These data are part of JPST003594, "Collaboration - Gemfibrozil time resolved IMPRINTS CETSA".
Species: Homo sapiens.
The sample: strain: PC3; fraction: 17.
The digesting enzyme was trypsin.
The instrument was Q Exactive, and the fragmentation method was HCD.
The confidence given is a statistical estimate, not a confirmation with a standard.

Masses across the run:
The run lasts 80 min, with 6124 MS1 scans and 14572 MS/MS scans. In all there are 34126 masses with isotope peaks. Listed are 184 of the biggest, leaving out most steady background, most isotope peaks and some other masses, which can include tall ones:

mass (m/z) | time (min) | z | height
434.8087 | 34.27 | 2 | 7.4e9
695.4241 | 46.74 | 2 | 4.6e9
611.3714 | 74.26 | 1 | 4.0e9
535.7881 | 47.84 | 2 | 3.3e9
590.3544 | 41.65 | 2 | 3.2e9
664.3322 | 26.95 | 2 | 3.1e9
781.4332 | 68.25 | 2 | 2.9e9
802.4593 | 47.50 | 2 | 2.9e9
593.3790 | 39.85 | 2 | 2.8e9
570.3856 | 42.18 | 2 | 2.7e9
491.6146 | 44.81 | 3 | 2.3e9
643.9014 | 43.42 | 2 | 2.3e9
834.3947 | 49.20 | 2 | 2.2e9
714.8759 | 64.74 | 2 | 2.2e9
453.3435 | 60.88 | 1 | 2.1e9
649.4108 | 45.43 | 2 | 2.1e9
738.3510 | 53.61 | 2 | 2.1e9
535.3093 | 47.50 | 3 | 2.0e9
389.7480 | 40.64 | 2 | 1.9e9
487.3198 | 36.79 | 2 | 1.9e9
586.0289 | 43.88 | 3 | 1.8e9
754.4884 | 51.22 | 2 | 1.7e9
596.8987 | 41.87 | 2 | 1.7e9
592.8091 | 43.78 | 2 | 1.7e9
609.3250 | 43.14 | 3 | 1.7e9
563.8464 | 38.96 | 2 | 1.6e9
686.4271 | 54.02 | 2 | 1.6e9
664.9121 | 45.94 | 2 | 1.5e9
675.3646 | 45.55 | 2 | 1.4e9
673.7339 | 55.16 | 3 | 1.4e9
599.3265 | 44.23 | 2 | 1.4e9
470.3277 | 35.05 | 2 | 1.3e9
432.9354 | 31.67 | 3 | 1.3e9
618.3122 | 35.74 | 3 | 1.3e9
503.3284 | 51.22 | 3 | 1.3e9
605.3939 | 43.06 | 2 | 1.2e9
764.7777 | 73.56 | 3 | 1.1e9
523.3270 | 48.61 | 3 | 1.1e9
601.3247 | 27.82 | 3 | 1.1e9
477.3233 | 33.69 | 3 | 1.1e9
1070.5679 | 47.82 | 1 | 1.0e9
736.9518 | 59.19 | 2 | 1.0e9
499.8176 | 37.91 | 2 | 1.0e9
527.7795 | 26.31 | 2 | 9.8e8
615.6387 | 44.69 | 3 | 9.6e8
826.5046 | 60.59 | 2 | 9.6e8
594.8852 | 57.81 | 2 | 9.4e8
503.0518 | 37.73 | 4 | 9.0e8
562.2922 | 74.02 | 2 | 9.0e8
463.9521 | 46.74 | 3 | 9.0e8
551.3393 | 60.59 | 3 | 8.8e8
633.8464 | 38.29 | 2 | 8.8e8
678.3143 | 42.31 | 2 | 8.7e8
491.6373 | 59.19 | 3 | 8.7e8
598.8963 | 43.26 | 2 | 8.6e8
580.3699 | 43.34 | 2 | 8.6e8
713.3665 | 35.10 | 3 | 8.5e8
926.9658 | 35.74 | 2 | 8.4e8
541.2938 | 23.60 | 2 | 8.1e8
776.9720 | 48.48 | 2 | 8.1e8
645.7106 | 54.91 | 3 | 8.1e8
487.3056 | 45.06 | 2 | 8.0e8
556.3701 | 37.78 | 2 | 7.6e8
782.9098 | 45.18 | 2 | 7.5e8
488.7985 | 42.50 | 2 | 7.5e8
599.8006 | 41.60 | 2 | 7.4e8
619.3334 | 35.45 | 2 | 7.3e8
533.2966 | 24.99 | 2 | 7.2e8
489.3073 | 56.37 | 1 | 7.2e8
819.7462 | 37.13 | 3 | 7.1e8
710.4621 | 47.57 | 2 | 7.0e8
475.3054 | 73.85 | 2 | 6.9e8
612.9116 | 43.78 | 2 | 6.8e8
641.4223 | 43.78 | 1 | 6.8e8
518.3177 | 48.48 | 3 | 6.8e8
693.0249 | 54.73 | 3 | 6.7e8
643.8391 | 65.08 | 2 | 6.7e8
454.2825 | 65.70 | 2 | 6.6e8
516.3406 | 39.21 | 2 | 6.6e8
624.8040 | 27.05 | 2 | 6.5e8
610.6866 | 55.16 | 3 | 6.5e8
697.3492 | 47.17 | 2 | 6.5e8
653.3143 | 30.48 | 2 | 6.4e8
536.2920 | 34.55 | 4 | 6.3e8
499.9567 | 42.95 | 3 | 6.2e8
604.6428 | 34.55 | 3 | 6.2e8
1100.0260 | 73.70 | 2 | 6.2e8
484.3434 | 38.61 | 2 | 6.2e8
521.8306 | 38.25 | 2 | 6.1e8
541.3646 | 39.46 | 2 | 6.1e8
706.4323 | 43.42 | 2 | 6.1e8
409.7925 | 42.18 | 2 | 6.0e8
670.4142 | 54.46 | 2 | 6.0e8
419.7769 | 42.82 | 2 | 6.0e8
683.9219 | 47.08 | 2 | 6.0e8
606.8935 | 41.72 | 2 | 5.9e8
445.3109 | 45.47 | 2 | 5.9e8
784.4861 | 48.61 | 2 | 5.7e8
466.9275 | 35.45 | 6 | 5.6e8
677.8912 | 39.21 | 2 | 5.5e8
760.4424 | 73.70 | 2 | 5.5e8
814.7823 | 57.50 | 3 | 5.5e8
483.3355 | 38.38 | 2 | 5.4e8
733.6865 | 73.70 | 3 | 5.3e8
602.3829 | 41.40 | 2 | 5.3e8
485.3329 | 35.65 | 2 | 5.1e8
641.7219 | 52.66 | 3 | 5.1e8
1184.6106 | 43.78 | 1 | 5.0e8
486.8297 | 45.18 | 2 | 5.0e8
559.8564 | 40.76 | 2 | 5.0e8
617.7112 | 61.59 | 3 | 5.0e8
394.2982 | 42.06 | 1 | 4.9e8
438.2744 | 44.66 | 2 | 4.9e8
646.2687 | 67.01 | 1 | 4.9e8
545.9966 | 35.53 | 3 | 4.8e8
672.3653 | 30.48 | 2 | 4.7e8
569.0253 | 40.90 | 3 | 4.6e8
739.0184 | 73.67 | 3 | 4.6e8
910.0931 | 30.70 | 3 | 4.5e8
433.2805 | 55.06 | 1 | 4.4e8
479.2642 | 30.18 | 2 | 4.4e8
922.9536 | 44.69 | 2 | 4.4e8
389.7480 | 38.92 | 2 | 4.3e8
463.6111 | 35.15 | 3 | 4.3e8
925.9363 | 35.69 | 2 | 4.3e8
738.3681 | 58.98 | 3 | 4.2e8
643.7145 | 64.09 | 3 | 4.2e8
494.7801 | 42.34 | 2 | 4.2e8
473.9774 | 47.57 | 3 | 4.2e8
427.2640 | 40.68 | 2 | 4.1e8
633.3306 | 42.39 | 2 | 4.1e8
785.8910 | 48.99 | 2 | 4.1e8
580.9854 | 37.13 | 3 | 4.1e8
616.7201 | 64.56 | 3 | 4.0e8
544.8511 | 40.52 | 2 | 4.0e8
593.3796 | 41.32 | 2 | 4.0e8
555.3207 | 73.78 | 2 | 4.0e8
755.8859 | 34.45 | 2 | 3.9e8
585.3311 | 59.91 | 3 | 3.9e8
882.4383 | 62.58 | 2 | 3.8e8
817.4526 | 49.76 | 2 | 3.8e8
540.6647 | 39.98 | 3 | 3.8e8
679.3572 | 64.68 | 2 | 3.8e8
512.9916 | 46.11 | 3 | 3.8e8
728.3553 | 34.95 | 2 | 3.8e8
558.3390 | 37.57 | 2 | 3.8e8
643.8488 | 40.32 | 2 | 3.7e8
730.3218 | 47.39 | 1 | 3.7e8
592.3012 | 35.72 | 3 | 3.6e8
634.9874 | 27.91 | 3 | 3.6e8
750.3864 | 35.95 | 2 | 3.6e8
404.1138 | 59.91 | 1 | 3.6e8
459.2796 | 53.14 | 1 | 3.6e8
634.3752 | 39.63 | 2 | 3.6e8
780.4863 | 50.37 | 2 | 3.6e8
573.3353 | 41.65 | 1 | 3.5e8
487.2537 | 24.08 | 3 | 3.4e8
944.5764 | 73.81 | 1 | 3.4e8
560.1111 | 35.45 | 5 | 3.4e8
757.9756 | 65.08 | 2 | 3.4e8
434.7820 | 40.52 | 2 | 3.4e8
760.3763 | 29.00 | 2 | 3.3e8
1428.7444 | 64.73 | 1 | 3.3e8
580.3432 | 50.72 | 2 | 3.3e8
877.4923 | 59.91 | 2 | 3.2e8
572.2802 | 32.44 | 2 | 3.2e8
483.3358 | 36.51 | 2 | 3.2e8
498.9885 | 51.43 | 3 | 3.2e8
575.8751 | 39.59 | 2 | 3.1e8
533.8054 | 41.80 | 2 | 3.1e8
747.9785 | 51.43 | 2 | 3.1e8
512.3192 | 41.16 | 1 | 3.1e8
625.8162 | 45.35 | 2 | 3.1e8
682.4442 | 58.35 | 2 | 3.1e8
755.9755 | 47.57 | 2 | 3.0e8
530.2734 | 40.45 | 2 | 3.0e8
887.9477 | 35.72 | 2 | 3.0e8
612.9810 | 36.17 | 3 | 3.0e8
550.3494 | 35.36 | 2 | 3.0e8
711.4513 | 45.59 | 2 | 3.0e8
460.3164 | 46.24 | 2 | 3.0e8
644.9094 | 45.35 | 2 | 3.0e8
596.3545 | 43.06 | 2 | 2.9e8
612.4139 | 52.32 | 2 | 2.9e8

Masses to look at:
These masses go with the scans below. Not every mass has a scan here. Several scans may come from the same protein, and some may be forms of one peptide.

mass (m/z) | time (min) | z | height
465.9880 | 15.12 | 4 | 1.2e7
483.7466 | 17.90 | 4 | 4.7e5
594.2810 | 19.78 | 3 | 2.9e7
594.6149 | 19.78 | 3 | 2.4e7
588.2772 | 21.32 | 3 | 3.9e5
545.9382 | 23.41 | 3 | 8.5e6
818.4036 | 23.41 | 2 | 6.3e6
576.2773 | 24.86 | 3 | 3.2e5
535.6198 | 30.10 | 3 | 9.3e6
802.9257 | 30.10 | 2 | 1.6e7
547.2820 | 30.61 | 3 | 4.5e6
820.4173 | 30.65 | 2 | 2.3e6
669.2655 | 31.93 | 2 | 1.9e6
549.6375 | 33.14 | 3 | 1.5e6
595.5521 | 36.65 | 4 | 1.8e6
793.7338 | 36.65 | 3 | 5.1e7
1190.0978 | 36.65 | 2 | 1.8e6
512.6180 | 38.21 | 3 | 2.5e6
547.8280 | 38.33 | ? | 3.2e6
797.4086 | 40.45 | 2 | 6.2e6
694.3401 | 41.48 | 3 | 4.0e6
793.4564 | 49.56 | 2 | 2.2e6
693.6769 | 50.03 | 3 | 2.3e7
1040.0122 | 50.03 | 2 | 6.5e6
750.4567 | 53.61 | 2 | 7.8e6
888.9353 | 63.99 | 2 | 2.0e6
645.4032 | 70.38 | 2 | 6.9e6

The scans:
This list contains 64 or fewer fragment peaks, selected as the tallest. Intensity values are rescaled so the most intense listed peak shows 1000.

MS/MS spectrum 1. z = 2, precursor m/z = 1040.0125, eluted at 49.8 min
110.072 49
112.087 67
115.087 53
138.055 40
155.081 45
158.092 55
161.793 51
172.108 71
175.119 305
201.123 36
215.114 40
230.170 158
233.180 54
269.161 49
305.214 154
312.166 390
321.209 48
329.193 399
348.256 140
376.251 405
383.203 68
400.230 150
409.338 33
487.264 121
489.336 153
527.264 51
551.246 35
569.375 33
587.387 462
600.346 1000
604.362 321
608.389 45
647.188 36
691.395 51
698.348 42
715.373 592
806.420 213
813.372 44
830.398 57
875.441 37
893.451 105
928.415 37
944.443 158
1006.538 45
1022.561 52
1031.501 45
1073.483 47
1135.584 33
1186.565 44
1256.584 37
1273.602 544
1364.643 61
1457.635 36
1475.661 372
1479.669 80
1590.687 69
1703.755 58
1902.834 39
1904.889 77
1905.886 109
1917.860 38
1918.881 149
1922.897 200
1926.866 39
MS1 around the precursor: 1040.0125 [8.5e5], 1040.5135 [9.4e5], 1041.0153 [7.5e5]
Proposed sequence: [+304.2071]-ALDSN[+0.9840]SLENDDLSAPGR
Assignment confidence: 99%
From: Leucine-rich repeat flightless-interacting protein 1 (LRRFIP1, Q32MZ4)
Labelled peaks:
600.35 → y6
715.37 → y7
1273.60 → y12
376.25 → b1
329.19 → y3
312.17 → y3-NH3
1475.66 → y14
604.36 → b3
175.12 → y1
806.42 → b5
944.44 → y9
305.21 → intact tag
489.34 → b2
400.23 → y4
348.26 → a1
487.26 → y5
1905.89 → b16 13C
893.45 → b6
1479.67 → b11
1904.89 → b16
1590.69 → y15
383.20 → y4-NH3
112.09 → R-NH3 immonium
1364.64 → b10
830.40 → y8
158.09 → y1-NH3
691.40 → b4
1073.48 → y10
1006.54 → b7
155.08 → int(PG)
1031.50 → p-NH3²⁺
1186.57 → y11
813.37 → y8-NH3
698.35 → y7-NH3
215.11 → y2-NH3
875.44 → b6-H2O
1256.58 → y12-NH3
201.12 → int(SL)
1135.58 → b8

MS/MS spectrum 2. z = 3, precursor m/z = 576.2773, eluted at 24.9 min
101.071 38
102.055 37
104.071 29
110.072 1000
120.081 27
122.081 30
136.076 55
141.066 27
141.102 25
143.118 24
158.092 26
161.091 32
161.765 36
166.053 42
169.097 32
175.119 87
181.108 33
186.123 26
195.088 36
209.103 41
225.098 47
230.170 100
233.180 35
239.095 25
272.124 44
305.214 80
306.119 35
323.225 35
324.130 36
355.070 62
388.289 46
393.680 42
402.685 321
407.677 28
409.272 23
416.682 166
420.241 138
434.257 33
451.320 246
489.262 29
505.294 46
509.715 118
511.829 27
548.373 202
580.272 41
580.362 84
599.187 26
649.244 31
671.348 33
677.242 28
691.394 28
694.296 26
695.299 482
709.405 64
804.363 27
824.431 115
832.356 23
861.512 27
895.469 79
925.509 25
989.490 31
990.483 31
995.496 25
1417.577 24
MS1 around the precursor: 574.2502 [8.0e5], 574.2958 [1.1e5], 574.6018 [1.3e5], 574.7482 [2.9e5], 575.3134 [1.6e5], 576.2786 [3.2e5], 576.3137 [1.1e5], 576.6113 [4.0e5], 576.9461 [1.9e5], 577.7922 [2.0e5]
Proposed sequence: [+304.2071]-DC[+57.0215]DHADEQ[+0.9840]K[+304.2071]
Assignment confidence: 99%
From: CCHC-type zinc finger nucleic acid binding protein (CNBP, P62633)
Labelled peaks:
110.07 → H immonium
695.30 → b3
451.32 → y1
416.68 → b4²⁺
420.24 → b1
509.72 → b6²⁺
824.43 → y4
580.36 → y2
305.21 → intact tag
895.47 → y5
709.41 → y3
209.10 → int(HA)
580.27 → b2
102.06 → E immonium
324.13 → int(DHA)
181.11 → int(HA-CO)
691.39 → y3-H2O
407.68 → b4-H2O²⁺
804.36 → a4
832.36 → b4

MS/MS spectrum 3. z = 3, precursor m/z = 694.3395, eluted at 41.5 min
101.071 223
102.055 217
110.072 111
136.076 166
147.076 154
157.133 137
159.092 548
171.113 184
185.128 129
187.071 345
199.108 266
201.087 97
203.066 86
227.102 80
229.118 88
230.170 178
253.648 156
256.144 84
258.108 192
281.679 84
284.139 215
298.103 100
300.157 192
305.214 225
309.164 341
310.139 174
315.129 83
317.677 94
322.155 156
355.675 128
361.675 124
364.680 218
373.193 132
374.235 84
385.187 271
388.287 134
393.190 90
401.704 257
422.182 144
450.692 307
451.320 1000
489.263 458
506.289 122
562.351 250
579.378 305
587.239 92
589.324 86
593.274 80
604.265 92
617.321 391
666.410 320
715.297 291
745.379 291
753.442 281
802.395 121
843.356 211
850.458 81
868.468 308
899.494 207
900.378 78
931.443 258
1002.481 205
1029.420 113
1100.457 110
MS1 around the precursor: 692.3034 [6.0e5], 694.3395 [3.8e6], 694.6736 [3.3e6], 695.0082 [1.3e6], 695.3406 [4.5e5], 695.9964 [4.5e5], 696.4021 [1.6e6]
Proposed sequence: [+304.2071]-S[+79.9663]DQQGEALDSSQK[+304.2071]
Assignment confidence: 99%
From: Leucine-rich repeat flightless-interacting protein 1 (LRRFIP1, Q32MZ4)
Labelled peaks:
451.32 → y1
489.26 → b2-H3PO4
617.32 → b3-H3PO4
187.07 → int(GE)
666.41 → y3
868.47 → y5
579.38 → y2
745.38 → b4-H3PO4
715.30 → b3
753.44 → y4
931.44 → b6-H3PO4
562.35 → y2-NH3
305.21 → intact tag
101.07 → Q immonium
102.06 → E immonium
843.36 → b4
1002.48 → b7-H3PO4
258.11 → int(GEA)
300.16 → int(ALD)
157.13 → int(AL-CO)
185.13 → int(AL)
802.40 → b5-H3PO4
1029.42 → b6
1100.46 → b7
201.09 → int(EA)
587.24 → b2
229.12 → int(LD)
203.07 → int(DS)
281.68 → y2-NH3²⁺
315.13 → int(QGE)
850.46 → y5-H2O
900.38 → b5

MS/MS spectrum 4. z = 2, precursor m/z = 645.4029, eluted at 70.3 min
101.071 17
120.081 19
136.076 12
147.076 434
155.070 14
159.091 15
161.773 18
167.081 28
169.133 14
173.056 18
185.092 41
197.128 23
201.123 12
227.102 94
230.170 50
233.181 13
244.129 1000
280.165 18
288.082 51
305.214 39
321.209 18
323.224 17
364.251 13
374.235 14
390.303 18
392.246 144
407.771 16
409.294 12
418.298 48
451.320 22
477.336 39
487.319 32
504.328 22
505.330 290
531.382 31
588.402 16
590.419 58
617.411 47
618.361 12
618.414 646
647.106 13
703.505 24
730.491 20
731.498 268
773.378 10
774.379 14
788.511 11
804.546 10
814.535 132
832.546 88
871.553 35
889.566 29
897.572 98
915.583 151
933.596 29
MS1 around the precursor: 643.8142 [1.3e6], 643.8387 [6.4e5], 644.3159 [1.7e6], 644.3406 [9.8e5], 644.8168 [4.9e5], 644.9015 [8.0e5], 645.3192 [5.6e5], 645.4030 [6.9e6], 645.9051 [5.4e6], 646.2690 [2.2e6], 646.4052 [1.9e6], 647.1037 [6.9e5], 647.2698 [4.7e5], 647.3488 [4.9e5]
Proposed sequence: [+304.2071]-SLLLTTIPQ
Assignment confidence: 99%
From: S-methyl-5'-thioadenosine phosphorylase (MTAP, Q13126)
Labelled peaks:
244.13 → y2
618.41 → b3
147.08 → y1
505.33 → b2
731.50 → b4
915.58 → b6-H2O
392.25 → b1
814.54 → b5-H2O
227.10 → y2-NH3
832.55 → b5
590.42 → a3
305.21 → intact tag
477.34 → a2
487.32 → b2-H2O
933.60 → b6
703.51 → a4
101.07 → Q immonium
364.25 → a1
804.55 → a5

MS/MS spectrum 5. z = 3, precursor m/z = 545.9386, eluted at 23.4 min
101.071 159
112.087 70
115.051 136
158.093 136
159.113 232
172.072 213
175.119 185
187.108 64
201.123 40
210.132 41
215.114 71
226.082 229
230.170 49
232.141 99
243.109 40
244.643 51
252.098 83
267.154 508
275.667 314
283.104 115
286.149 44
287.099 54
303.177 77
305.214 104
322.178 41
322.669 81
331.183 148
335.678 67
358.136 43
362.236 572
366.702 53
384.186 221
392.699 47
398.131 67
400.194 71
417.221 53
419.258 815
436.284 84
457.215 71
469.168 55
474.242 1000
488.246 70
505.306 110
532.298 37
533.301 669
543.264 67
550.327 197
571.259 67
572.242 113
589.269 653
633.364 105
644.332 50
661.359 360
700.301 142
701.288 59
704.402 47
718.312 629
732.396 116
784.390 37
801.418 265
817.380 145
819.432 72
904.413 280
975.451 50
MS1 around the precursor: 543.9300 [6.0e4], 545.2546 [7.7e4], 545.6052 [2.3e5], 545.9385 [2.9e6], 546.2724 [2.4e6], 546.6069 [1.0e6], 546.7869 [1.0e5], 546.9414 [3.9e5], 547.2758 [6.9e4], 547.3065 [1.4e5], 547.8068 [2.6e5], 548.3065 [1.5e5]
Proposed sequence: [+304.2071]-GPAMAWEGEPMR
Assignment confidence: 95%
From: Epithelial discoidin domain-containing receptor 1 (DDR1, Q08345)
Labelled peaks:
589.27 → y5
718.31 → y6
362.24 → b1
661.36 → b4
904.41 → y7
175.12 → y1
700.30 → y6-H2O
158.09 → y1-NH3
732.40 → b5
572.24 → y5-NH3
633.36 → a4
305.21 → intact tag
112.09 → R-NH3 immonium
571.26 → y5-H2O
701.29 → y6-NH3
975.45 → y8
704.40 → a5

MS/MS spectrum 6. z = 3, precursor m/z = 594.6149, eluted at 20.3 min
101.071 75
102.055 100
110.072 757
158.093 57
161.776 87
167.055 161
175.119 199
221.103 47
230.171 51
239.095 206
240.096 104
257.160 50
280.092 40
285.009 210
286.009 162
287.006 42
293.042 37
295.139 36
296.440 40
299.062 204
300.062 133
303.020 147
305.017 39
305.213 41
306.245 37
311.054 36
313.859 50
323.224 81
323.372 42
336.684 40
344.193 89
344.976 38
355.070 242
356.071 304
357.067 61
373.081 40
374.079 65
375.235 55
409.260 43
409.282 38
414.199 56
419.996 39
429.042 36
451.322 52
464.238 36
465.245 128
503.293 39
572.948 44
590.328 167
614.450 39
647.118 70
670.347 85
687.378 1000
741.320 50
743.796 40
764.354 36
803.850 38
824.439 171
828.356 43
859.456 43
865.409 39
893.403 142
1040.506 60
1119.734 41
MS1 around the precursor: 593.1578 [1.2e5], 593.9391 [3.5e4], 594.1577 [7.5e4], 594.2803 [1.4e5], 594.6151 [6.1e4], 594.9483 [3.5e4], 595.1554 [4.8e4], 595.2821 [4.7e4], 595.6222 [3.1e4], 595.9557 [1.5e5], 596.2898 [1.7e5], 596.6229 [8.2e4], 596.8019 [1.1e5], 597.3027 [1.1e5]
Proposed sequence: [+304.2071]-C[+57.0215]EM[+15.9949]SEHPSQTVR at M+1
Assignment confidence: 99%
From: Leucine-rich repeat flightless-interacting protein 1 (LRRFIP1, Q32MZ4)
Labelled peaks:
687.38 → y6
110.07 → H immonium
175.12 → y1
824.44 → y7
590.33 → y5
893.40 → b5-CH4SO
465.25 → b1
102.06 → E immonium
344.19 → y6²⁺
670.35 → y6-NH3
101.07 → Q immonium
1040.51 → y9
158.09 → y1-NH3
414.20 → int(PSQT)
375.24 → y3
741.32 → b3
257.16 → y2-NH3
572.95 → p-CH4SO³⁺
828.36 → b4
305.21 → intact tag
503.29 → y4
764.35 → b4-CH4SO

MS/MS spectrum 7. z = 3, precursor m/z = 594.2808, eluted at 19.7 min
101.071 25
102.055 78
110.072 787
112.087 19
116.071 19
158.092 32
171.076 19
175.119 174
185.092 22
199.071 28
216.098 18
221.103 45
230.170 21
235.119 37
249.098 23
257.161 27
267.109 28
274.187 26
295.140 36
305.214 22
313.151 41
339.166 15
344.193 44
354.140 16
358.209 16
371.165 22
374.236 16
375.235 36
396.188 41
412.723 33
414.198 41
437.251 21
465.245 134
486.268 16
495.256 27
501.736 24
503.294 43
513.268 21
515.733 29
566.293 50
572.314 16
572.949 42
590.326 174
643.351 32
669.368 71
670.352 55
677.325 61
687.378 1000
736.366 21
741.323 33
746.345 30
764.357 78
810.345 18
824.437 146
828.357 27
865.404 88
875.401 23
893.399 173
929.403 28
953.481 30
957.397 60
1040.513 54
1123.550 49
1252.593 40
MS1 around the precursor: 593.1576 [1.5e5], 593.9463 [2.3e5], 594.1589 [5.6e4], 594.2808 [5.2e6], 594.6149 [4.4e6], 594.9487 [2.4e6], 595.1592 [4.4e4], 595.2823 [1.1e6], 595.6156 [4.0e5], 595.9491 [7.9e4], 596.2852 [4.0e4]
Proposed sequence: [+304.2071]-C[+57.0215]EM[+15.9949]SEHPSQTVR
Assignment confidence: 99%
From: Leucine-rich repeat flightless-interacting protein 1 (LRRFIP1, Q32MZ4)
Labelled peaks:
687.38 → y6
110.07 → H immonium
590.33 → y5
175.12 → y1
893.40 → b5-CH4SO
824.44 → y7
465.25 → b1
764.36 → b4-CH4SO
102.06 → E immonium
669.37 → y6-H2O
677.33 → b3-CH4SO
957.40 → b5
670.35 → y6-NH3
1040.51 → y9
566.29 → a2
1123.55 → y10-CH4SO
344.19 → y6²⁺
503.29 → y4
572.95 → p-CH4SO³⁺
313.15 → int(PSQ)
414.20 → int(PSQT)
1252.59 → y11-CH4SO
235.12 → int(HP)
375.24 → y3
295.14 → int(PSQ-H2O)
412.72 → y7²⁺
741.32 → b3
158.09 → y1-NH3
953.48 → y8
929.40 → a5
267.11 → int(EH)
828.36 → b4
257.16 → y2-NH3
274.19 → y2
101.07 → Q immonium
249.10 → int(EH-H2O)
305.21 → intact tag
185.09 → int(PS)
437.25 → a1
513.27 → int(PSQTV)
112.09 → R-NH3 immonium
810.35 → b4-H2O
216.10 → int(SQ)
572.31 → y5-H2O
486.27 → y4-NH3
358.21 → y3-NH3
354.14 → int(SEH)

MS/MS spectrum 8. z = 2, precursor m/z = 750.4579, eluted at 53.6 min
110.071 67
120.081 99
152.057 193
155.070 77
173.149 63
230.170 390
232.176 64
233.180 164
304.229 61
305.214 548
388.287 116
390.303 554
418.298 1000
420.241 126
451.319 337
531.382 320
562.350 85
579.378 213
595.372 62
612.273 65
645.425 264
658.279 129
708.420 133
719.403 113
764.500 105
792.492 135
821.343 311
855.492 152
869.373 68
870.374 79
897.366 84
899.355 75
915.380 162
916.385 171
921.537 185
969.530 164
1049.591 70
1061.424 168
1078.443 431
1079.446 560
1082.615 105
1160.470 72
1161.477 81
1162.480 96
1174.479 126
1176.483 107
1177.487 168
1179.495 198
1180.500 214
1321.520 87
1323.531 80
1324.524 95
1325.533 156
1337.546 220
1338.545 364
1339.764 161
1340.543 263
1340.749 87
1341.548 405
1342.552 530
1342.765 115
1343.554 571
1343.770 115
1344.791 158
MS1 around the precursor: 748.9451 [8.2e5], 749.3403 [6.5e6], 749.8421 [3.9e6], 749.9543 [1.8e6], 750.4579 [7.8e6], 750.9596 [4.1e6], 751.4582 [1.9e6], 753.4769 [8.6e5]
Proposed sequence: [+304.2071]-IINFEQK[+304.2071]
Assignment confidence: 99%
From: Superoxide dismutase [Cu-Zn] (SOD1, P00441)
Labelled peaks:
418.30 → b1
390.30 → a1
305.21 → intact tag
451.32 → y1
531.38 → b2
645.43 → b3
579.38 → y2
921.54 → b5
969.53 → y5
855.49 → y4
792.49 → b4
708.42 → y3
764.50 → a4
1082.62 → y6
120.08 → F immonium
562.35 → y2-NH3
1049.59 → b6

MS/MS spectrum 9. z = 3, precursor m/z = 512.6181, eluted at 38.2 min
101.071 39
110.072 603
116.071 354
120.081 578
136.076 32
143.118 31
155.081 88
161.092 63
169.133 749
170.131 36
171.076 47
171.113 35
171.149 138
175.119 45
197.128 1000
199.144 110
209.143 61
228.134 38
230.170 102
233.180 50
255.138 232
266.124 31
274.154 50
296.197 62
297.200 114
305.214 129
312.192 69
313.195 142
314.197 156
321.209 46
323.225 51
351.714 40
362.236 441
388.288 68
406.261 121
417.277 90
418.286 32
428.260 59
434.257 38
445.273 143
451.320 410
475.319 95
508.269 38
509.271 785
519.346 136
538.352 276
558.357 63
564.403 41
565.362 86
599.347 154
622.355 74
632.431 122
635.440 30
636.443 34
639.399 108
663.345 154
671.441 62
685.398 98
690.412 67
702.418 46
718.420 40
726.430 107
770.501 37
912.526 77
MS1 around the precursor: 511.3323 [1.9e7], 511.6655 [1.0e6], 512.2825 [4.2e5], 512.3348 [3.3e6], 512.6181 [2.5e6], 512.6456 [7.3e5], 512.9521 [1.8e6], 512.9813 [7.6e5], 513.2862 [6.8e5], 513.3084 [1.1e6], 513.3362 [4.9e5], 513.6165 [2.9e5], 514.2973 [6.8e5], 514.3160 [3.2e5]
Proposed sequence: [+304.2071]-GM[+15.9949]PGFSTSK[+304.2071]
Assignment confidence: 99%
From: Isovaleryl-CoA dehydrogenase, mitochondrial (IVD, P26440)
Labelled peaks:
509.27 → b2
120.08 → F immonium
362.24 → b1
451.32 → y1
538.35 → y2
663.35 → b4
599.35 → b4-CH4SO
445.27 → b2-CH4SO
305.21 → intact tag
639.40 → y3
726.43 → y4

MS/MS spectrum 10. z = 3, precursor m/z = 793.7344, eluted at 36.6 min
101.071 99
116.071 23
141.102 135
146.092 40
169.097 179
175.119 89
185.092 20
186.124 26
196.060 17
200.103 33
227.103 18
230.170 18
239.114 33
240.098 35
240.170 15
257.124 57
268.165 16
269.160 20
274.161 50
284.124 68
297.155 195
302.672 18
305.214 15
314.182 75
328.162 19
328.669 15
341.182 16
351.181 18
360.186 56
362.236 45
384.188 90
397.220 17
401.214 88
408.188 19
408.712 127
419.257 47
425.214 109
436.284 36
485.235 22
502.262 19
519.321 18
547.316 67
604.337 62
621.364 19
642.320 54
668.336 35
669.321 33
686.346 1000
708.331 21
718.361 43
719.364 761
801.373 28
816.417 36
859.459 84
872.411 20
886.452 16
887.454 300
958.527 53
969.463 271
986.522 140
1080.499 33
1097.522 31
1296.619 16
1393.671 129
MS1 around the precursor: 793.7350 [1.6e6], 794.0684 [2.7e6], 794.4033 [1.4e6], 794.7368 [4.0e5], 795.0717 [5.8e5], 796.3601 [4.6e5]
Proposed sequence: [+304.2071]-GGQGDPAVPAQQPADPSTPER
Assignment confidence: 99%
From: Zinc finger protein 185 (ZNF185, O15231)
Labelled peaks:
686.35 → y6
719.36 → b5
887.45 → b7
969.46 → y9
297.16 → int(PAQ)
169.10 → int(PA)
986.52 → b8
141.10 → int(PA-CO)
1393.67 → y13
425.21 → int(PAQQ)
101.07 → Q immonium
384.19 → y3-NH3
175.12 → y1
401.21 → y3
859.46 → a7
284.12 → int(DPA)
547.32 → b3
604.34 → b4
257.12 → int(QQ)
958.53 → a8
419.26 → b2
362.24 → b1
816.42 → b6
668.34 → y6-H2O
200.10 → int(AQ)
1080.50 → y10-NH3
669.32 → y6-NH3
1097.52 → y10
801.37 → y7
485.24 → y9²⁺
872.41 → y8
185.09 → int(PS)
328.16 → int(AQQ)
502.26 → y4
227.10 → int(PE)
519.32 → a3
268.17 → int(PAV)
1296.62 → y12
305.21 → intact tag

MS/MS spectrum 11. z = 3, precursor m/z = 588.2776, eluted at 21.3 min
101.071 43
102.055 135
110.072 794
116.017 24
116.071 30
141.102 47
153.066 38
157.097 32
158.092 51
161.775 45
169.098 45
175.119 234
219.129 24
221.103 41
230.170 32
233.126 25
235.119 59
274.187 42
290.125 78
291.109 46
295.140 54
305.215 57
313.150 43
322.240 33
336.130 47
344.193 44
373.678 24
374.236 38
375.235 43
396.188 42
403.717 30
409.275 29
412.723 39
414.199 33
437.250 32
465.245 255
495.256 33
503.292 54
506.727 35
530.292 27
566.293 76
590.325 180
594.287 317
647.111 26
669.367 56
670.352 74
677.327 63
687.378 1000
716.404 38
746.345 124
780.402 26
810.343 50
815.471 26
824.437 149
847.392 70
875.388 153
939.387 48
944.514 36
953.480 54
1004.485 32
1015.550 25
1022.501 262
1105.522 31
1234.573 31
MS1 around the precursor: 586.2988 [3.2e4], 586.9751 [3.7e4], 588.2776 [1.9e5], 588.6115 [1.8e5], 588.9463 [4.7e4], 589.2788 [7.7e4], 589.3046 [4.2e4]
Relative to scan 7, this peptide measures about 18.01 Da lighter. Recurring here: scan 7's y3, y4, y5, y6, y6²⁺, y7, y7²⁺ and y8. Moved by the same mass: that scan's b4 to 810.34, b5 to 939.39, y9 to 1022.50.
Proposed sequence: [+304.2071]-C[+57.0215]EM[+15.9949]S[-18.0106]EHPSQTVR
Assignment confidence: 90%
From: Leucine-rich repeat flightless-interacting protein 1 (LRRFIP1, Q32MZ4)
Labelled peaks:
687.38 → y6
110.07 → H immonium
594.29 → b2
1022.50 → y9
465.25 → b1
175.12 → y1
590.33 → y5
875.39 → b5-CH4SO
824.44 → y7
102.06 → E immonium
746.35 → b4-CH4SO
566.29 → a2
670.35 → y6-NH3
677.33 → b3-CH4SO
235.12 → int(HP)
305.22 → intact tag
669.37 → y6-H2O
953.48 → y8
503.29 → y4
295.14 → int(PSQ-H2O)
158.09 → y1-NH3
810.34 → b4
939.39 → b5
336.13 → int(S[-18.0106]EH)
344.19 → y6²⁺
101.07 → Q immonium
375.24 → y3
313.15 → int(PSQ)
274.19 → y2
412.72 → y7²⁺
414.20 → int(PSQT)
1004.49 → y9-H2O
437.25 → a1
1234.57 → y11-CH4SO
403.72 → y7-H2O²⁺

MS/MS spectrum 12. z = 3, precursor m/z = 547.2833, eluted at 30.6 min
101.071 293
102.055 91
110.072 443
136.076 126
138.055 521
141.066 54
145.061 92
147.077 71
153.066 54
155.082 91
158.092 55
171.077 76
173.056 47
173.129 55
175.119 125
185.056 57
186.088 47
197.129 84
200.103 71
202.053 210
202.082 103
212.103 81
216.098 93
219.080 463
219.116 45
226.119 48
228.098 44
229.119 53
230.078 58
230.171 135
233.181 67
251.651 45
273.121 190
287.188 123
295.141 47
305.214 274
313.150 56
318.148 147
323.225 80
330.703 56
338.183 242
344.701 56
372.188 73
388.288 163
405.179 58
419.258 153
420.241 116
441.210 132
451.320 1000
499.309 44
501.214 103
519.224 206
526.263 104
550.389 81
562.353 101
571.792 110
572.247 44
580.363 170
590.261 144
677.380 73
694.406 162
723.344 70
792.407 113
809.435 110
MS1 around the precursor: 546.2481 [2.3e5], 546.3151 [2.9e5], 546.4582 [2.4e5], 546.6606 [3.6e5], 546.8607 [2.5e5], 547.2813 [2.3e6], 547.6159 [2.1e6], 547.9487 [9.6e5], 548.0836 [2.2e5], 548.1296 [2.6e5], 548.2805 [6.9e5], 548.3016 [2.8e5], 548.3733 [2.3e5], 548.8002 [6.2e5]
Proposed sequence: AM[+15.9949]VSNAQLDNEK[+304.2071]
Assignment confidence: 99%
From: Leucine-rich repeat flightless-interacting protein 1 (LRRFIP1, Q32MZ4) (or a close relative)
Labelled peaks:
451.32 → y1
219.08 → b2
101.07 → Q immonium
305.21 → intact tag
519.22 → b5
273.12 → int(SNA)
580.36 → y2
694.41 → y3
318.15 → b3
590.26 → b6
792.41 → y4-NH3
809.44 → y4
526.26 → b6-CH4SO
501.21 → b5-H2O
562.35 → y2-H2O
155.08 → b2-CH4SO
102.06 → E immonium
677.38 → y3-NH3
372.19 → int(VSNA)
405.18 → b4
572.25 → b6-H2O

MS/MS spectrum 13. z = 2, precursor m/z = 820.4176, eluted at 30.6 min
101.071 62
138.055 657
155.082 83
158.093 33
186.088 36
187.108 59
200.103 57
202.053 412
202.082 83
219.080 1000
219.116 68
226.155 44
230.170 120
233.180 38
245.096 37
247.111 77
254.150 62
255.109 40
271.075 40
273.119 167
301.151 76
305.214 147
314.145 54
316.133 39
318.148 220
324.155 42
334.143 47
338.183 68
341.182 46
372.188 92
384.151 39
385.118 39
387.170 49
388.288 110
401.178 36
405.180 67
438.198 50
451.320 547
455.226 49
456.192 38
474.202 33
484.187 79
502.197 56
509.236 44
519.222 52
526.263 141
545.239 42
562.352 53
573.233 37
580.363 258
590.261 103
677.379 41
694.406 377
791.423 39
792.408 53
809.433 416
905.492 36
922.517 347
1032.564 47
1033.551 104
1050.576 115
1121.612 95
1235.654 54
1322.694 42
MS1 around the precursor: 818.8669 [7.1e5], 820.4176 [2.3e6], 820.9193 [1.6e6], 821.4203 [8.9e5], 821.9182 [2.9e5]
The same neutral mass as scan 12, in a different charge state and at about the same time. Shared peaks include that scan's b3, b4, b5, b6, y1, y2, y3 and y4.
Proposed sequence: AM[+15.9949]VSNAQLDNEK[+304.2071]
Assignment confidence: 99%
From: Leucine-rich repeat flightless-interacting protein 1 (LRRFIP1, Q32MZ4) (or a close relative)
Labelled peaks:
219.08 → b2
451.32 → y1
809.43 → y4
694.41 → y3
922.52 → y5
580.36 → y2
318.15 → b3
273.12 → int(SNA)
305.21 → intact tag
526.26 → b6-CH4SO
1050.58 → y6
1033.55 → y6-NH3
590.26 → b6
1121.61 → y7
372.19 → int(VSNA)
202.08 → int(SN)
155.08 → b2-CH4SO
247.11 → int(M[+15.9949]V)
301.15 → int(VSN)
219.12 → int(M[+15.9949]V-CO)
405.18 → b4
254.15 → b3-CH4SO
101.07 → Q immonium
187.11 → int(VS)
200.10 → int(AQ)
502.20 → b5-NH3
1235.65 → y8
314.15 → int(NAQ)
562.35 → y2-H2O
792.41 → y4-NH3
519.22 → b5
455.23 → b5-CH4SO
387.17 → b4-H2O
1032.56 → y6-H2O
334.14 → int(M[+15.9949]VS)
341.18 → b4-CH4SO
1322.69 → y9
677.38 → y3-NH3
255.11 → int(SNA-H2O)
316.13 → int(M[+15.9949]VS-H2O)
791.42 → y4-H2O
573.23 → b6-NH3
401.18 → int(SNAQ)
905.49 → y5-NH3
186.09 → int(NA)
158.09 → int(NA-CO)

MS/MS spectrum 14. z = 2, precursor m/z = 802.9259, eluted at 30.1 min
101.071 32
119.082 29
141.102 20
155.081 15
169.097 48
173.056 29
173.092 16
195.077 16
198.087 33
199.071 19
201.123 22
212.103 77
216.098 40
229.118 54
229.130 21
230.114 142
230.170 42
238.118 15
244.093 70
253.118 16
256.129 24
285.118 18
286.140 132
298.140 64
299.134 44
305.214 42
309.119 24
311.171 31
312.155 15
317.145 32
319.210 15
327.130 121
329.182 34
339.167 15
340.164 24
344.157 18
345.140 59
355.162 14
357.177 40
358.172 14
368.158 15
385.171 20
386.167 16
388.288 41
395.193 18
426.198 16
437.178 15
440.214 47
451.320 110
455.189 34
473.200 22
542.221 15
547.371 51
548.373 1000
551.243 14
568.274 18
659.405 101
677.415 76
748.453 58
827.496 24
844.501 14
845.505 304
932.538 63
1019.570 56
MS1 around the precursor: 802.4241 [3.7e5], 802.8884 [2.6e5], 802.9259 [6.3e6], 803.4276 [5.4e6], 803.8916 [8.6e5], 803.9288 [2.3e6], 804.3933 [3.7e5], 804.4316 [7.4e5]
Proposed sequence: IDGATQSSPAEPK[+304.2071]
Assignment confidence: 99%
From: Leucine-rich repeat flightless-interacting protein 1 (LRRFIP1, Q32MZ4)
Labelled peaks:
548.37 → y2
845.51 → y5
230.11 → int(TQ)
286.14 → b3
451.32 → y1
659.41 → y3-H2O
212.10 → int(TQ-H2O)
677.42 → y3
244.09 → int(DGA)
298.14 → int(PAE)
932.54 → y6
345.14 → int(DGAT)
748.45 → y4
1019.57 → y7
229.12 → b2
169.10 → int(PA)
440.21 → b5-H2O
299.13 → int(TQS-H2O)
305.21 → intact tag
216.10 → int(QS)
357.18 → b4
329.18 → a4
198.09 → int(QS-H2O)
101.07 → Q immonium
317.15 → int(TQS)
173.06 → int(DG)
256.13 → int(SPA)
827.50 → y5-H2O
201.12 → a2
141.10 → int(PA-CO)
385.17 → int(SPAE)
568.27 → b6-H2O
395.19 → int(PAEP)
173.09 → int(AT)
155.08 → int(AT-H2O)
238.12 → int(SPA-H2O)
339.17 → b4-H2O
358.17 → int(GATQ)

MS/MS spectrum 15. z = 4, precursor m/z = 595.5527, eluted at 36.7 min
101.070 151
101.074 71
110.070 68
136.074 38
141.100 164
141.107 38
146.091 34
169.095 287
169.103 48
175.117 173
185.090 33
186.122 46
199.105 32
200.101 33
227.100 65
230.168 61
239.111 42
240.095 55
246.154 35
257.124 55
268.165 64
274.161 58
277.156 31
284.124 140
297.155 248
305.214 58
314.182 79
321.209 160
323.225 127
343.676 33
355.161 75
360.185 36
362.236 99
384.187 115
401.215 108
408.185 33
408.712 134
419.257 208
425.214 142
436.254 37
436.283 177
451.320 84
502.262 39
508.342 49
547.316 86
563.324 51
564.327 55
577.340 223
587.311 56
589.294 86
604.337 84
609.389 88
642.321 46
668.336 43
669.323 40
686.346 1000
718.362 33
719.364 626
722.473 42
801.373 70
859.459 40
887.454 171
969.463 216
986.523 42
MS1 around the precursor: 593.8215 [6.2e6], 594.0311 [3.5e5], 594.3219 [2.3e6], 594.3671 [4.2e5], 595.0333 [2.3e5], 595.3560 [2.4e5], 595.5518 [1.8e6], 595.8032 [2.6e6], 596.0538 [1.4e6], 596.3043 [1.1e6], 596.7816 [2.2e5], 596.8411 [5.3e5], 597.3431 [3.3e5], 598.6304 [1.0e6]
The same neutral mass as scan 10, at another charge and at about the same time. Recurring here: that scan's b7, b8, y1, y3, y4, y6, y7 and y9.
Proposed sequence: [+304.2071]-GGQGDPAVPAQQPADPSTPER
Assignment confidence: 99%
From: Zinc finger protein 185 (ZNF185, O15231)
Labelled peaks:
686.35 → y6
719.36 → b5
169.10 → int(PA)
297.16 → int(PAQ)
969.46 → y9
419.26 → b2
175.12 → y1
887.45 → b7
141.10 → int(PA-CO)
101.07 → Q immonium
425.21 → int(PAQQ)
284.12 → int(DPA)
384.19 → y3-NH3
401.22 → y3
362.24 → b1
589.29 → y5
547.32 → b3
604.34 → b4
801.37 → y7
227.10 → int(PE)
268.17 → int(PAV)
305.21 → intact tag
587.31 → b4-NH3
257.12 → int(QQ)
668.34 → y6-H2O
986.52 → b8
669.32 → y6-NH3
859.46 → a7
502.26 → y4
436.25 → int(PAVPA)
185.09 → int(PS)
343.68 → y6²⁺
200.10 → int(AQ)

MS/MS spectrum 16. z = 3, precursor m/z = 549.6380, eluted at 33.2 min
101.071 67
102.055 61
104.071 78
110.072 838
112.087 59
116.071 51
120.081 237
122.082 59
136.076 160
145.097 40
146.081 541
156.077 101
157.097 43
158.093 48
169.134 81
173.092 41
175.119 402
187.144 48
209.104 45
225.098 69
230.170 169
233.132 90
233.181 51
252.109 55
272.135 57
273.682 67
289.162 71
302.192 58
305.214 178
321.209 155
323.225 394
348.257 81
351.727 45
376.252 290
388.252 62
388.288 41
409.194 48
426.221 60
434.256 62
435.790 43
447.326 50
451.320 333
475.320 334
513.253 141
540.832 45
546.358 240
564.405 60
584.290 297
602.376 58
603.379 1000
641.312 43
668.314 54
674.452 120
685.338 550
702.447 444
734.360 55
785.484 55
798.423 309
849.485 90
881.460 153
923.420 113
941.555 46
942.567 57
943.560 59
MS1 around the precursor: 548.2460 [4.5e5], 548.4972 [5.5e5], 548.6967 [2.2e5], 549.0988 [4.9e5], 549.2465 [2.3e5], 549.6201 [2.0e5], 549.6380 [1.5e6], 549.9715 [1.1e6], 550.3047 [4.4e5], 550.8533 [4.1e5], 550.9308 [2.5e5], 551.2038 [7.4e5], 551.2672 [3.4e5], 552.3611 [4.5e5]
Proposed sequence: [+304.2071]-AVAGVM[+15.9949]ITASHNR
Assignment confidence: 99%
From: Glucose 1,6-bisphosphate synthase (PGM2L1, Q6PCE3)
Labelled peaks:
603.38 → b4
110.07 → H immonium
685.34 → y6
702.45 → b5
175.12 → y1
475.32 → b2
798.42 → y7
584.29 → y5
376.25 → b1
546.36 → b3
305.21 → intact tag
881.46 → y8-CH4SO
513.25 → y4
674.45 → a5
849.49 → b6
348.26 → a1
289.16 → y2
225.10 → int(SH)
426.22 → y3
112.09 → R-NH3 immonium
272.14 → y2-NH3
785.48 → b6-CH4SO
252.11 → int(HN)
668.31 → y6-NH3
447.33 → a2
158.09 → y1-NH3
409.19 → y3-NH3
157.10 → int(GV)
173.09 → int(TA)
145.10 → int(TA-CO)

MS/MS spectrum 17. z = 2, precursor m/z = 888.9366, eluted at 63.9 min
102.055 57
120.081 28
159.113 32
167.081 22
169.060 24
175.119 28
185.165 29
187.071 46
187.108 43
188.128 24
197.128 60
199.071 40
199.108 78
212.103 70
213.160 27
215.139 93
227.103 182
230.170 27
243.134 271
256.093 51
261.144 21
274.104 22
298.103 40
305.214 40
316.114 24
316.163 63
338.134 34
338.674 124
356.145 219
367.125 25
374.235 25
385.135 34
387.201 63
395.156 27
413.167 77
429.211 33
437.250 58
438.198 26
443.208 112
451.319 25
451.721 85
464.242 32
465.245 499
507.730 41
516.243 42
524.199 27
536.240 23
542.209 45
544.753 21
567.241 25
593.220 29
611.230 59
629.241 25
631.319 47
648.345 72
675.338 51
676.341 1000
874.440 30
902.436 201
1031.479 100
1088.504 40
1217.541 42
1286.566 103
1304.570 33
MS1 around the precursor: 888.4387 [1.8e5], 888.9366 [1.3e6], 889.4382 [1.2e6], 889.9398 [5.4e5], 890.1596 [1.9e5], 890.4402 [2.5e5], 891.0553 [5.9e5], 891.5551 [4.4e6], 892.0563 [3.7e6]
Proposed sequence: [+304.2071]-C[+57.0215]PNPEEGESVLEL
Assignment confidence: 99%
From: Glucose 1,6-bisphosphate synthase (PGM2L1, Q6PCE3)
Labelled peaks:
676.34 → b3
465.25 → b1
243.13 → y2-H2O
356.15 → int(PEE)
902.44 → b5
227.10 → int(PE)
1286.57 → b9-H2O
1031.48 → b6
199.11 → int(PE-CO)
413.17 → int(PEEG)
648.35 → a3
212.10 → int(PN)
437.25 → a1
102.06 → E immonium
256.09 → int(GES-H2O)
187.07 → int(EG)
542.21 → int(PEEGE)
187.11 → int(SV)
1217.54 → b8
298.10 → int(EEG-H2O)
1088.50 → b7
305.21 → intact tag
338.13 → int(PEE-H2O)
1304.57 → b9
159.11 → int(SV-CO)
874.44 → a5
185.17 → int(VL-CO)
213.16 → int(VL)
438.20 → int(PNPE)
567.24 → int(PNPEE)
629.24 → int(PEEGES)
316.11 → int(EEG)
169.06 → int(EG-H2O)
274.10 → int(GES)
261.14 → y2

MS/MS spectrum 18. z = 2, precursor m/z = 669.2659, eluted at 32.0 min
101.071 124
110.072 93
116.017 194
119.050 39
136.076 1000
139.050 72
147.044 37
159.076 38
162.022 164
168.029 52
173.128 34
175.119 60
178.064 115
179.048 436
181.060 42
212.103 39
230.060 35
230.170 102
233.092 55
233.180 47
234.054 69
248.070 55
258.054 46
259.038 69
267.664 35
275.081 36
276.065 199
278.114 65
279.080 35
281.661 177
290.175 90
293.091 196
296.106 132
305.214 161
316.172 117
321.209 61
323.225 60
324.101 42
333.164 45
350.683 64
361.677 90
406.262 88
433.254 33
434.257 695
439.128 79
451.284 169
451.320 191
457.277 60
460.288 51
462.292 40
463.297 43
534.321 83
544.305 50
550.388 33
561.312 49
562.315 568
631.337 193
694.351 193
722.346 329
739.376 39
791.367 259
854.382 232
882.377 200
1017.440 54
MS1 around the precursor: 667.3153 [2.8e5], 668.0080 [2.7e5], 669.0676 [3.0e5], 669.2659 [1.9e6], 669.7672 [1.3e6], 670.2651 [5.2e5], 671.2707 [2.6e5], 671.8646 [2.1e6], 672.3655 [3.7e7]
Proposed sequence: [+304.2071]-EQC[+57.0215]C[+57.0215]YNC[+57.0215]
Assignment confidence: 99%
From: CCHC-type zinc finger nucleic acid binding protein (CNBP, P62633)
Labelled peaks:
136.08 → Y immonium
434.26 → b1
562.32 → b2
179.05 → y1
722.35 → b3
854.38 → a4
882.38 → b4
276.07 → y2-NH3
293.09 → y2
694.35 → a3
305.21 → intact tag
296.11 → int(C[+57.0215]Y-CO)
101.07 → Q immonium
406.26 → a1
534.32 → a2
439.13 → y3-NH3
278.11 → int(YN)
544.31 → b2-H2O
324.10 → int(C[+57.0215]Y)
275.08 → y2-H2O

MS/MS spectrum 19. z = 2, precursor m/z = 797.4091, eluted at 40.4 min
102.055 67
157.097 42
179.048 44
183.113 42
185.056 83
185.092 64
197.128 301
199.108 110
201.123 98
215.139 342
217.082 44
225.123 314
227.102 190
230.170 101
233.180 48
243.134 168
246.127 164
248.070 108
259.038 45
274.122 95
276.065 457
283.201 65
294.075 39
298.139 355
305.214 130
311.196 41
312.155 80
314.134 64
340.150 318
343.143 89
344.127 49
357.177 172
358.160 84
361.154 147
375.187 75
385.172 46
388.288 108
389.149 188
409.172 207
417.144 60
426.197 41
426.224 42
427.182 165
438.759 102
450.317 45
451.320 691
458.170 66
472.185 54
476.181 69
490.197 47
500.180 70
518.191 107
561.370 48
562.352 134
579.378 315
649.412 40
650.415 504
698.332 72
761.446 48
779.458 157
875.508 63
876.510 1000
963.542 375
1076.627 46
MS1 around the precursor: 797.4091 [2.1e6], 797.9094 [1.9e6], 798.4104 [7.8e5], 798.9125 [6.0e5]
Proposed sequence: EIDC[+57.0215]LSPEAQK[+304.2071]
Assignment confidence: 99%
From: Leucine-rich repeat flightless-interacting protein 1 (LRRFIP1, Q32MZ4)
Labelled peaks:
876.51 → y5
451.32 → y1
650.42 → y3
276.07 → int(DC[+57.0215])
963.54 → y6
298.14 → int(PEA)
215.14 → a2
340.15 → b3-H2O
579.38 → y2
225.12 → b2-H2O
227.10 → int(PE)
389.15 → int(IDC[+57.0215])
243.13 → b2
246.13 → int(C[+57.0215]L-CO)
779.46 → y4
361.15 → int(C[+57.0215]LS)
562.35 → y2-NH3
305.21 → intact tag
199.11 → int(PE-CO)
248.07 → int(DC[+57.0215]-CO)
518.19 → b4
438.76 → y5²⁺
201.12 → int(LS)
274.12 → int(C[+57.0215]L)
343.14 → int(C[+57.0215]LS-H2O)
358.16 → b3
500.18 → b4-H2O
476.18 → int(DC[+57.0215]LS)
102.06 → a1
314.13 → int(SPE)
185.09 → int(SP)
761.45 → y4-H2O
561.37 → y2-H2O
490.20 → a4
1076.63 → y7
385.17 → int(SPEA)
183.11 → int(LS-H2O)
157.10 → int(SP-CO)
426.20 → int(PEAQ)

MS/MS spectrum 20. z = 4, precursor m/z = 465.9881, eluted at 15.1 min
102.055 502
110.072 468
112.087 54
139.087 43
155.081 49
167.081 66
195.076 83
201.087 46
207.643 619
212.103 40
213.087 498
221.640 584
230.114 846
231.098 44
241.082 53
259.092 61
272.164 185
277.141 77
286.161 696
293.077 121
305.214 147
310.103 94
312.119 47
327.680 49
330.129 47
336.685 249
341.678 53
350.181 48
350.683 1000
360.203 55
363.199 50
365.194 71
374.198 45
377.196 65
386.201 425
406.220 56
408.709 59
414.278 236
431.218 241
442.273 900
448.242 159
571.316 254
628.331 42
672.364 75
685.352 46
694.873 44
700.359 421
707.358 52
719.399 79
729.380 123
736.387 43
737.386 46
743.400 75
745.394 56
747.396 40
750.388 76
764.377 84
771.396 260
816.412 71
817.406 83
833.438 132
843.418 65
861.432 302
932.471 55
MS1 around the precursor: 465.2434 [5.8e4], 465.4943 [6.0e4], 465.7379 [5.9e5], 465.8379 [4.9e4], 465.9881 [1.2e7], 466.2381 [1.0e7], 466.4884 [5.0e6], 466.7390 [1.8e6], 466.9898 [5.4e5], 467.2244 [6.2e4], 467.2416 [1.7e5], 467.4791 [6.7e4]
Proposed sequence: [+304.2071]-HEEAPGHRPTTNPN
Assignment confidence: 55%
From: Cysteine and glycine-rich protein 1 (CSRP1, P21291), if the peptide is right
Labelled peaks:
350.68 → b3²⁺
442.27 → b1
230.11 → y2
286.16 → b2²⁺
221.64 → b1²⁺
102.06 → E immonium
213.09 → y2-NH3
110.07 → H immonium
386.20 → b4²⁺
700.36 → b3
771.40 → b4
571.32 → b2
414.28 → a1
448.24 → int(PGHR)
305.21 → intact tag
750.39 → b11-H2O²⁺
672.36 → a3
743.40 → a4
816.41 → b12²⁺
377.20 → b4-H2O²⁺
259.09 → int(EE)
112.09 → R-NH3 immonium
341.68 → b3-H2O²⁺
241.08 → int(EE-H2O)
155.08 → int(PG)
330.13 → int(EEA)
312.12 → int(EEA-H2O)
201.09 → int(EA)
231.10 → int(EE-CO)
212.10 → y2-H2O

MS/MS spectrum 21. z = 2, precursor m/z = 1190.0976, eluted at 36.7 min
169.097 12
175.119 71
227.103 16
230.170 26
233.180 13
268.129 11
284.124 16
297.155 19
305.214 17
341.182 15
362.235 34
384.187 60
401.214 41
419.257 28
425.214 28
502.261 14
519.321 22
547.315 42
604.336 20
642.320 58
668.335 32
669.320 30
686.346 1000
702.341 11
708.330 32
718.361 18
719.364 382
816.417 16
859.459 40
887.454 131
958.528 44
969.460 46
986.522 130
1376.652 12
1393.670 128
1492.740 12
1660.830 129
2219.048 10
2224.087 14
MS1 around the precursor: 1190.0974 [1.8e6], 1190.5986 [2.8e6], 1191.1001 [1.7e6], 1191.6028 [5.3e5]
Same neutral mass as scan 10, in a different charge state and at about the same time. Shared peaks include that scan's b7, b8, y1, y3, y4, y6, y9 and y13.
Proposed sequence: [+304.2071]-GGQGDPAVPAQQPADPSTPER
Assignment confidence: 99%
From: Zinc finger protein 185 (ZNF185, O15231)
Labelled peaks:
686.35 → y6
719.36 → b5
887.45 → b7
986.52 → b8
1660.83 → y16
1393.67 → y13
175.12 → y1
384.19 → y3-NH3
969.46 → y9
958.53 → a8
547.32 → b3
401.21 → y3
859.46 → a7
362.24 → b1
668.34 → y6-H2O
669.32 → y6-NH3
425.21 → int(PAQQ)
419.26 → b2
519.32 → a3
604.34 → b4
297.16 → int(PAQ)
305.21 → intact tag
284.12 → int(DPA)
816.42 → b6
227.10 → int(PE)
502.26 → y4
1376.65 → y13-NH3
169.10 → int(PA)
1492.74 → y14
702.34 → b5-NH3

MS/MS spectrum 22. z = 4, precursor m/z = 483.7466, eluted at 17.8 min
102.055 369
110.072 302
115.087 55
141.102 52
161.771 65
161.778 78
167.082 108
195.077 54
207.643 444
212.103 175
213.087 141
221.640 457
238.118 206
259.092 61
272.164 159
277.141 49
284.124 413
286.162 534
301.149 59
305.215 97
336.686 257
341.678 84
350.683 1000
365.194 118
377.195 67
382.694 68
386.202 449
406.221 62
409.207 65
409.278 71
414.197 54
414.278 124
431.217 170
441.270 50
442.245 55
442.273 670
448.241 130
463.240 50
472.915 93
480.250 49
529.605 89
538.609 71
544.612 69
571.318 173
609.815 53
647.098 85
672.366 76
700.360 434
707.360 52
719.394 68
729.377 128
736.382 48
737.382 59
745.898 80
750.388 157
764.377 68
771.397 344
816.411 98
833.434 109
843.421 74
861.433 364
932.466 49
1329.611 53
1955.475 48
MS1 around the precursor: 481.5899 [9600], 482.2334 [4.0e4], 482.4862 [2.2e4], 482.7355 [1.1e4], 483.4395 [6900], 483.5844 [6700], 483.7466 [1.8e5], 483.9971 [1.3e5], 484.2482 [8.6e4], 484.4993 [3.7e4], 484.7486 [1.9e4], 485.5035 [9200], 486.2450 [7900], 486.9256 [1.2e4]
Proposed sequence: [+304.2071]-HEEAPGHRPTTNPNA
Assignment confidence: 99%
From: Cysteine and glycine-rich protein 1 (CSRP1, P21291)
Labelled peaks:
350.68 → b3²⁺
442.27 → b1
286.16 → b2²⁺
221.64 → b1²⁺
386.20 → b4²⁺
700.36 → b3
284.12 → y3-NH3
102.06 → E immonium
771.40 → b4
110.07 → H immonium
212.10 → int(NP)
571.32 → b2
750.39 → b11-H2O²⁺
448.24 → int(PGHR)
414.28 → a1
816.41 → b12²⁺
305.22 → intact tag
472.92 → b10³⁺
341.68 → b3-H2O²⁺
672.37 → a3
544.61 → b12³⁺
377.20 → b4-H2O²⁺
259.09 → int(EE)
301.15 → y3
414.20 → int(PTTN)
609.82 → b8²⁺
463.24 → b6²⁺

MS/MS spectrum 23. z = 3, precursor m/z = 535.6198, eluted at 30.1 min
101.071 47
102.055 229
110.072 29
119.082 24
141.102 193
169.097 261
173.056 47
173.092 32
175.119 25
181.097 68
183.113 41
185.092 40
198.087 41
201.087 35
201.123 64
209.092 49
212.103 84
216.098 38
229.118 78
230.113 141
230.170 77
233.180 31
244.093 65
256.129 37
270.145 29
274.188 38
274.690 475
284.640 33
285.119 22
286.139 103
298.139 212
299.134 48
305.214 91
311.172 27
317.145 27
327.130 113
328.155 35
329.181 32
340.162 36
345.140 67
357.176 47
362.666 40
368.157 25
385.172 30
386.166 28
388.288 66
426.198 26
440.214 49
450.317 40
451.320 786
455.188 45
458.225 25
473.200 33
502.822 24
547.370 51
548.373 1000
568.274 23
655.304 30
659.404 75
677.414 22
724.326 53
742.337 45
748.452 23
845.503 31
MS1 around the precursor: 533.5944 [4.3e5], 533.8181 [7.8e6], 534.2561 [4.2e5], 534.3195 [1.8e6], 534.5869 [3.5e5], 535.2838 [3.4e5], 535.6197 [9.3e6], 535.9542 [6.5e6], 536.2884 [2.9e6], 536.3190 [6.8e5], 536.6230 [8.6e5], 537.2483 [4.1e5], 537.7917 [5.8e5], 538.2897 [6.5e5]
The same neutral mass as scan 14, at another charge and at about the same time. Recurring here: scan 14's b2, b3, b4, y1, y2, y3, y4 and y5.
Proposed sequence: IDGATQSSPAEPK[+304.2071]
Assignment confidence: 99%
From: Leucine-rich repeat flightless-interacting protein 1 (LRRFIP1, Q32MZ4)
Labelled peaks:
548.37 → y2
451.32 → y1
274.69 → y2²⁺
169.10 → int(PA)
102.06 → E immonium
298.14 → int(PAE)
141.10 → int(PA-CO)
230.11 → int(TQ)
286.14 → b3
305.21 → intact tag
212.10 → int(TQ-H2O)
229.12 → b2
659.40 → y3-H2O
345.14 → int(DGAT)
244.09 → int(DGA)
201.12 → a2
440.21 → b5-H2O
299.13 → int(TQS-H2O)
101.07 → Q immonium
357.18 → b4
173.06 → int(DG)
742.34 → b8-H2O
198.09 → int(QS-H2O)
185.09 → int(SP)
216.10 → int(QS)
256.13 → int(SPA)
201.09 → int(AE)
173.09 → int(AT)
329.18 → a4
845.50 → y5
385.17 → int(SPAE)
655.30 → b7-H2O
317.15 → int(TQS)
458.23 → b5
748.45 → y4
568.27 → b6-H2O
677.41 → y3

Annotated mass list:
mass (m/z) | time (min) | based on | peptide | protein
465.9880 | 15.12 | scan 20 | [+304.2071]-HEEAPGHRPTTNPN (uncertain) | CSRP1, if the peptide is right
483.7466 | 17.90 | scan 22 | [+304.2071]-HEEAPGHRPTTNPNA | CSRP1
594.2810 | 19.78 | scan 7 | [+304.2071]-C[+57.0215]EM[+15.9949]SEHPSQTVR | LRRFIP1
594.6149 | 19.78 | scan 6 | [+304.2071]-C[+57.0215]EM[+15.9949]SEHPSQTVR at M+1 | LRRFIP1
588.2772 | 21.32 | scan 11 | [+304.2071]-C[+57.0215]EM[+15.9949]S[-18.0106]EHPSQTVR | LRRFIP1
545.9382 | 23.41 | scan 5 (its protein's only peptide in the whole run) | [+304.2071]-GPAMAWEGEPMR | DDR1 (rests on one peptide)
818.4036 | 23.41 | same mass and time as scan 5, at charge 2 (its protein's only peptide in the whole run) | [+304.2071]-GPAMAWEGEPMR | DDR1 (rests on one peptide)
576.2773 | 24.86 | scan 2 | [+304.2071]-DC[+57.0215]DHADEQ[+0.9840]K[+304.2071] | CNBP
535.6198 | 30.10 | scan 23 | IDGATQSSPAEPK[+304.2071] | LRRFIP1
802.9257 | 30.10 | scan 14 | IDGATQSSPAEPK[+304.2071] | LRRFIP1
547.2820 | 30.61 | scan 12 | AM[+15.9949]VSNAQLDNEK[+304.2071] | LRRFIP1 (or a close relative)
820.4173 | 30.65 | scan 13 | AM[+15.9949]VSNAQLDNEK[+304.2071] | LRRFIP1 (or a close relative)
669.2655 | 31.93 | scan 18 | [+304.2071]-EQC[+57.0215]C[+57.0215]YNC[+57.0215] | CNBP
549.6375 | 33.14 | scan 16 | [+304.2071]-AVAGVM[+15.9949]ITASHNR | PGM2L1
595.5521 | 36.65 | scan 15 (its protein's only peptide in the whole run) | [+304.2071]-GGQGDPAVPAQQPADPSTPER | ZNF185 (rests on one peptide)
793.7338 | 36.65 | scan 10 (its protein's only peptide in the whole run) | [+304.2071]-GGQGDPAVPAQQPADPSTPER | ZNF185 (rests on one peptide)
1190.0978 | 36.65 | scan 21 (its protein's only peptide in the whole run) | [+304.2071]-GGQGDPAVPAQQPADPSTPER | ZNF185 (rests on one peptide)
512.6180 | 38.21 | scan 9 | [+304.2071]-GM[+15.9949]PGFSTSK[+304.2071] | IVD
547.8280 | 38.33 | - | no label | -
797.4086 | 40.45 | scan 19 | EIDC[+57.0215]LSPEAQK[+304.2071] | LRRFIP1
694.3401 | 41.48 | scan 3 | [+304.2071]-S[+79.9663]DQQGEALDSSQK[+304.2071] | LRRFIP1
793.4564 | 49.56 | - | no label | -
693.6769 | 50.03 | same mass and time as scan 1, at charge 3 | [+304.2071]-ALDSN[+0.9840]SLENDDLSAPGR | LRRFIP1
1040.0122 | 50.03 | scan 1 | [+304.2071]-ALDSN[+0.9840]SLENDDLSAPGR | LRRFIP1
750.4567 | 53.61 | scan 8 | [+304.2071]-IINFEQK[+304.2071] | SOD1
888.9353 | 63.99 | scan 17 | [+304.2071]-C[+57.0215]PNPEEGESVLEL | PGM2L1
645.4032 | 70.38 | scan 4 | [+304.2071]-SLLLTTIPQ | MTAP

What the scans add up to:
- Scans 1, 3, 6, 7, 11, 12, 13, 14, 19 and 23: 6 peptides of Leucine-rich repeat flightless-interacting protein 1 (LRRFIP1, Q32MZ4). These scans cover residues 11-21, 174-185, 555-567, 707-719, 750-761 and 763-779 of its 808 residues. 1 of the peptides could also come from a close relative.
- Scans 2 and 18: 2 peptides of CCHC-type zinc finger nucleic acid binding protein (CNBP, P62633). These scans cover residues 95-101 and 110-118 of its 177 residues.
- Scans 16 and 17: 2 peptides of Glucose 1,6-bisphosphate synthase (PGM2L1, Q6PCE3). These scans cover residues 166-178 and 303-315 of its 622 residues.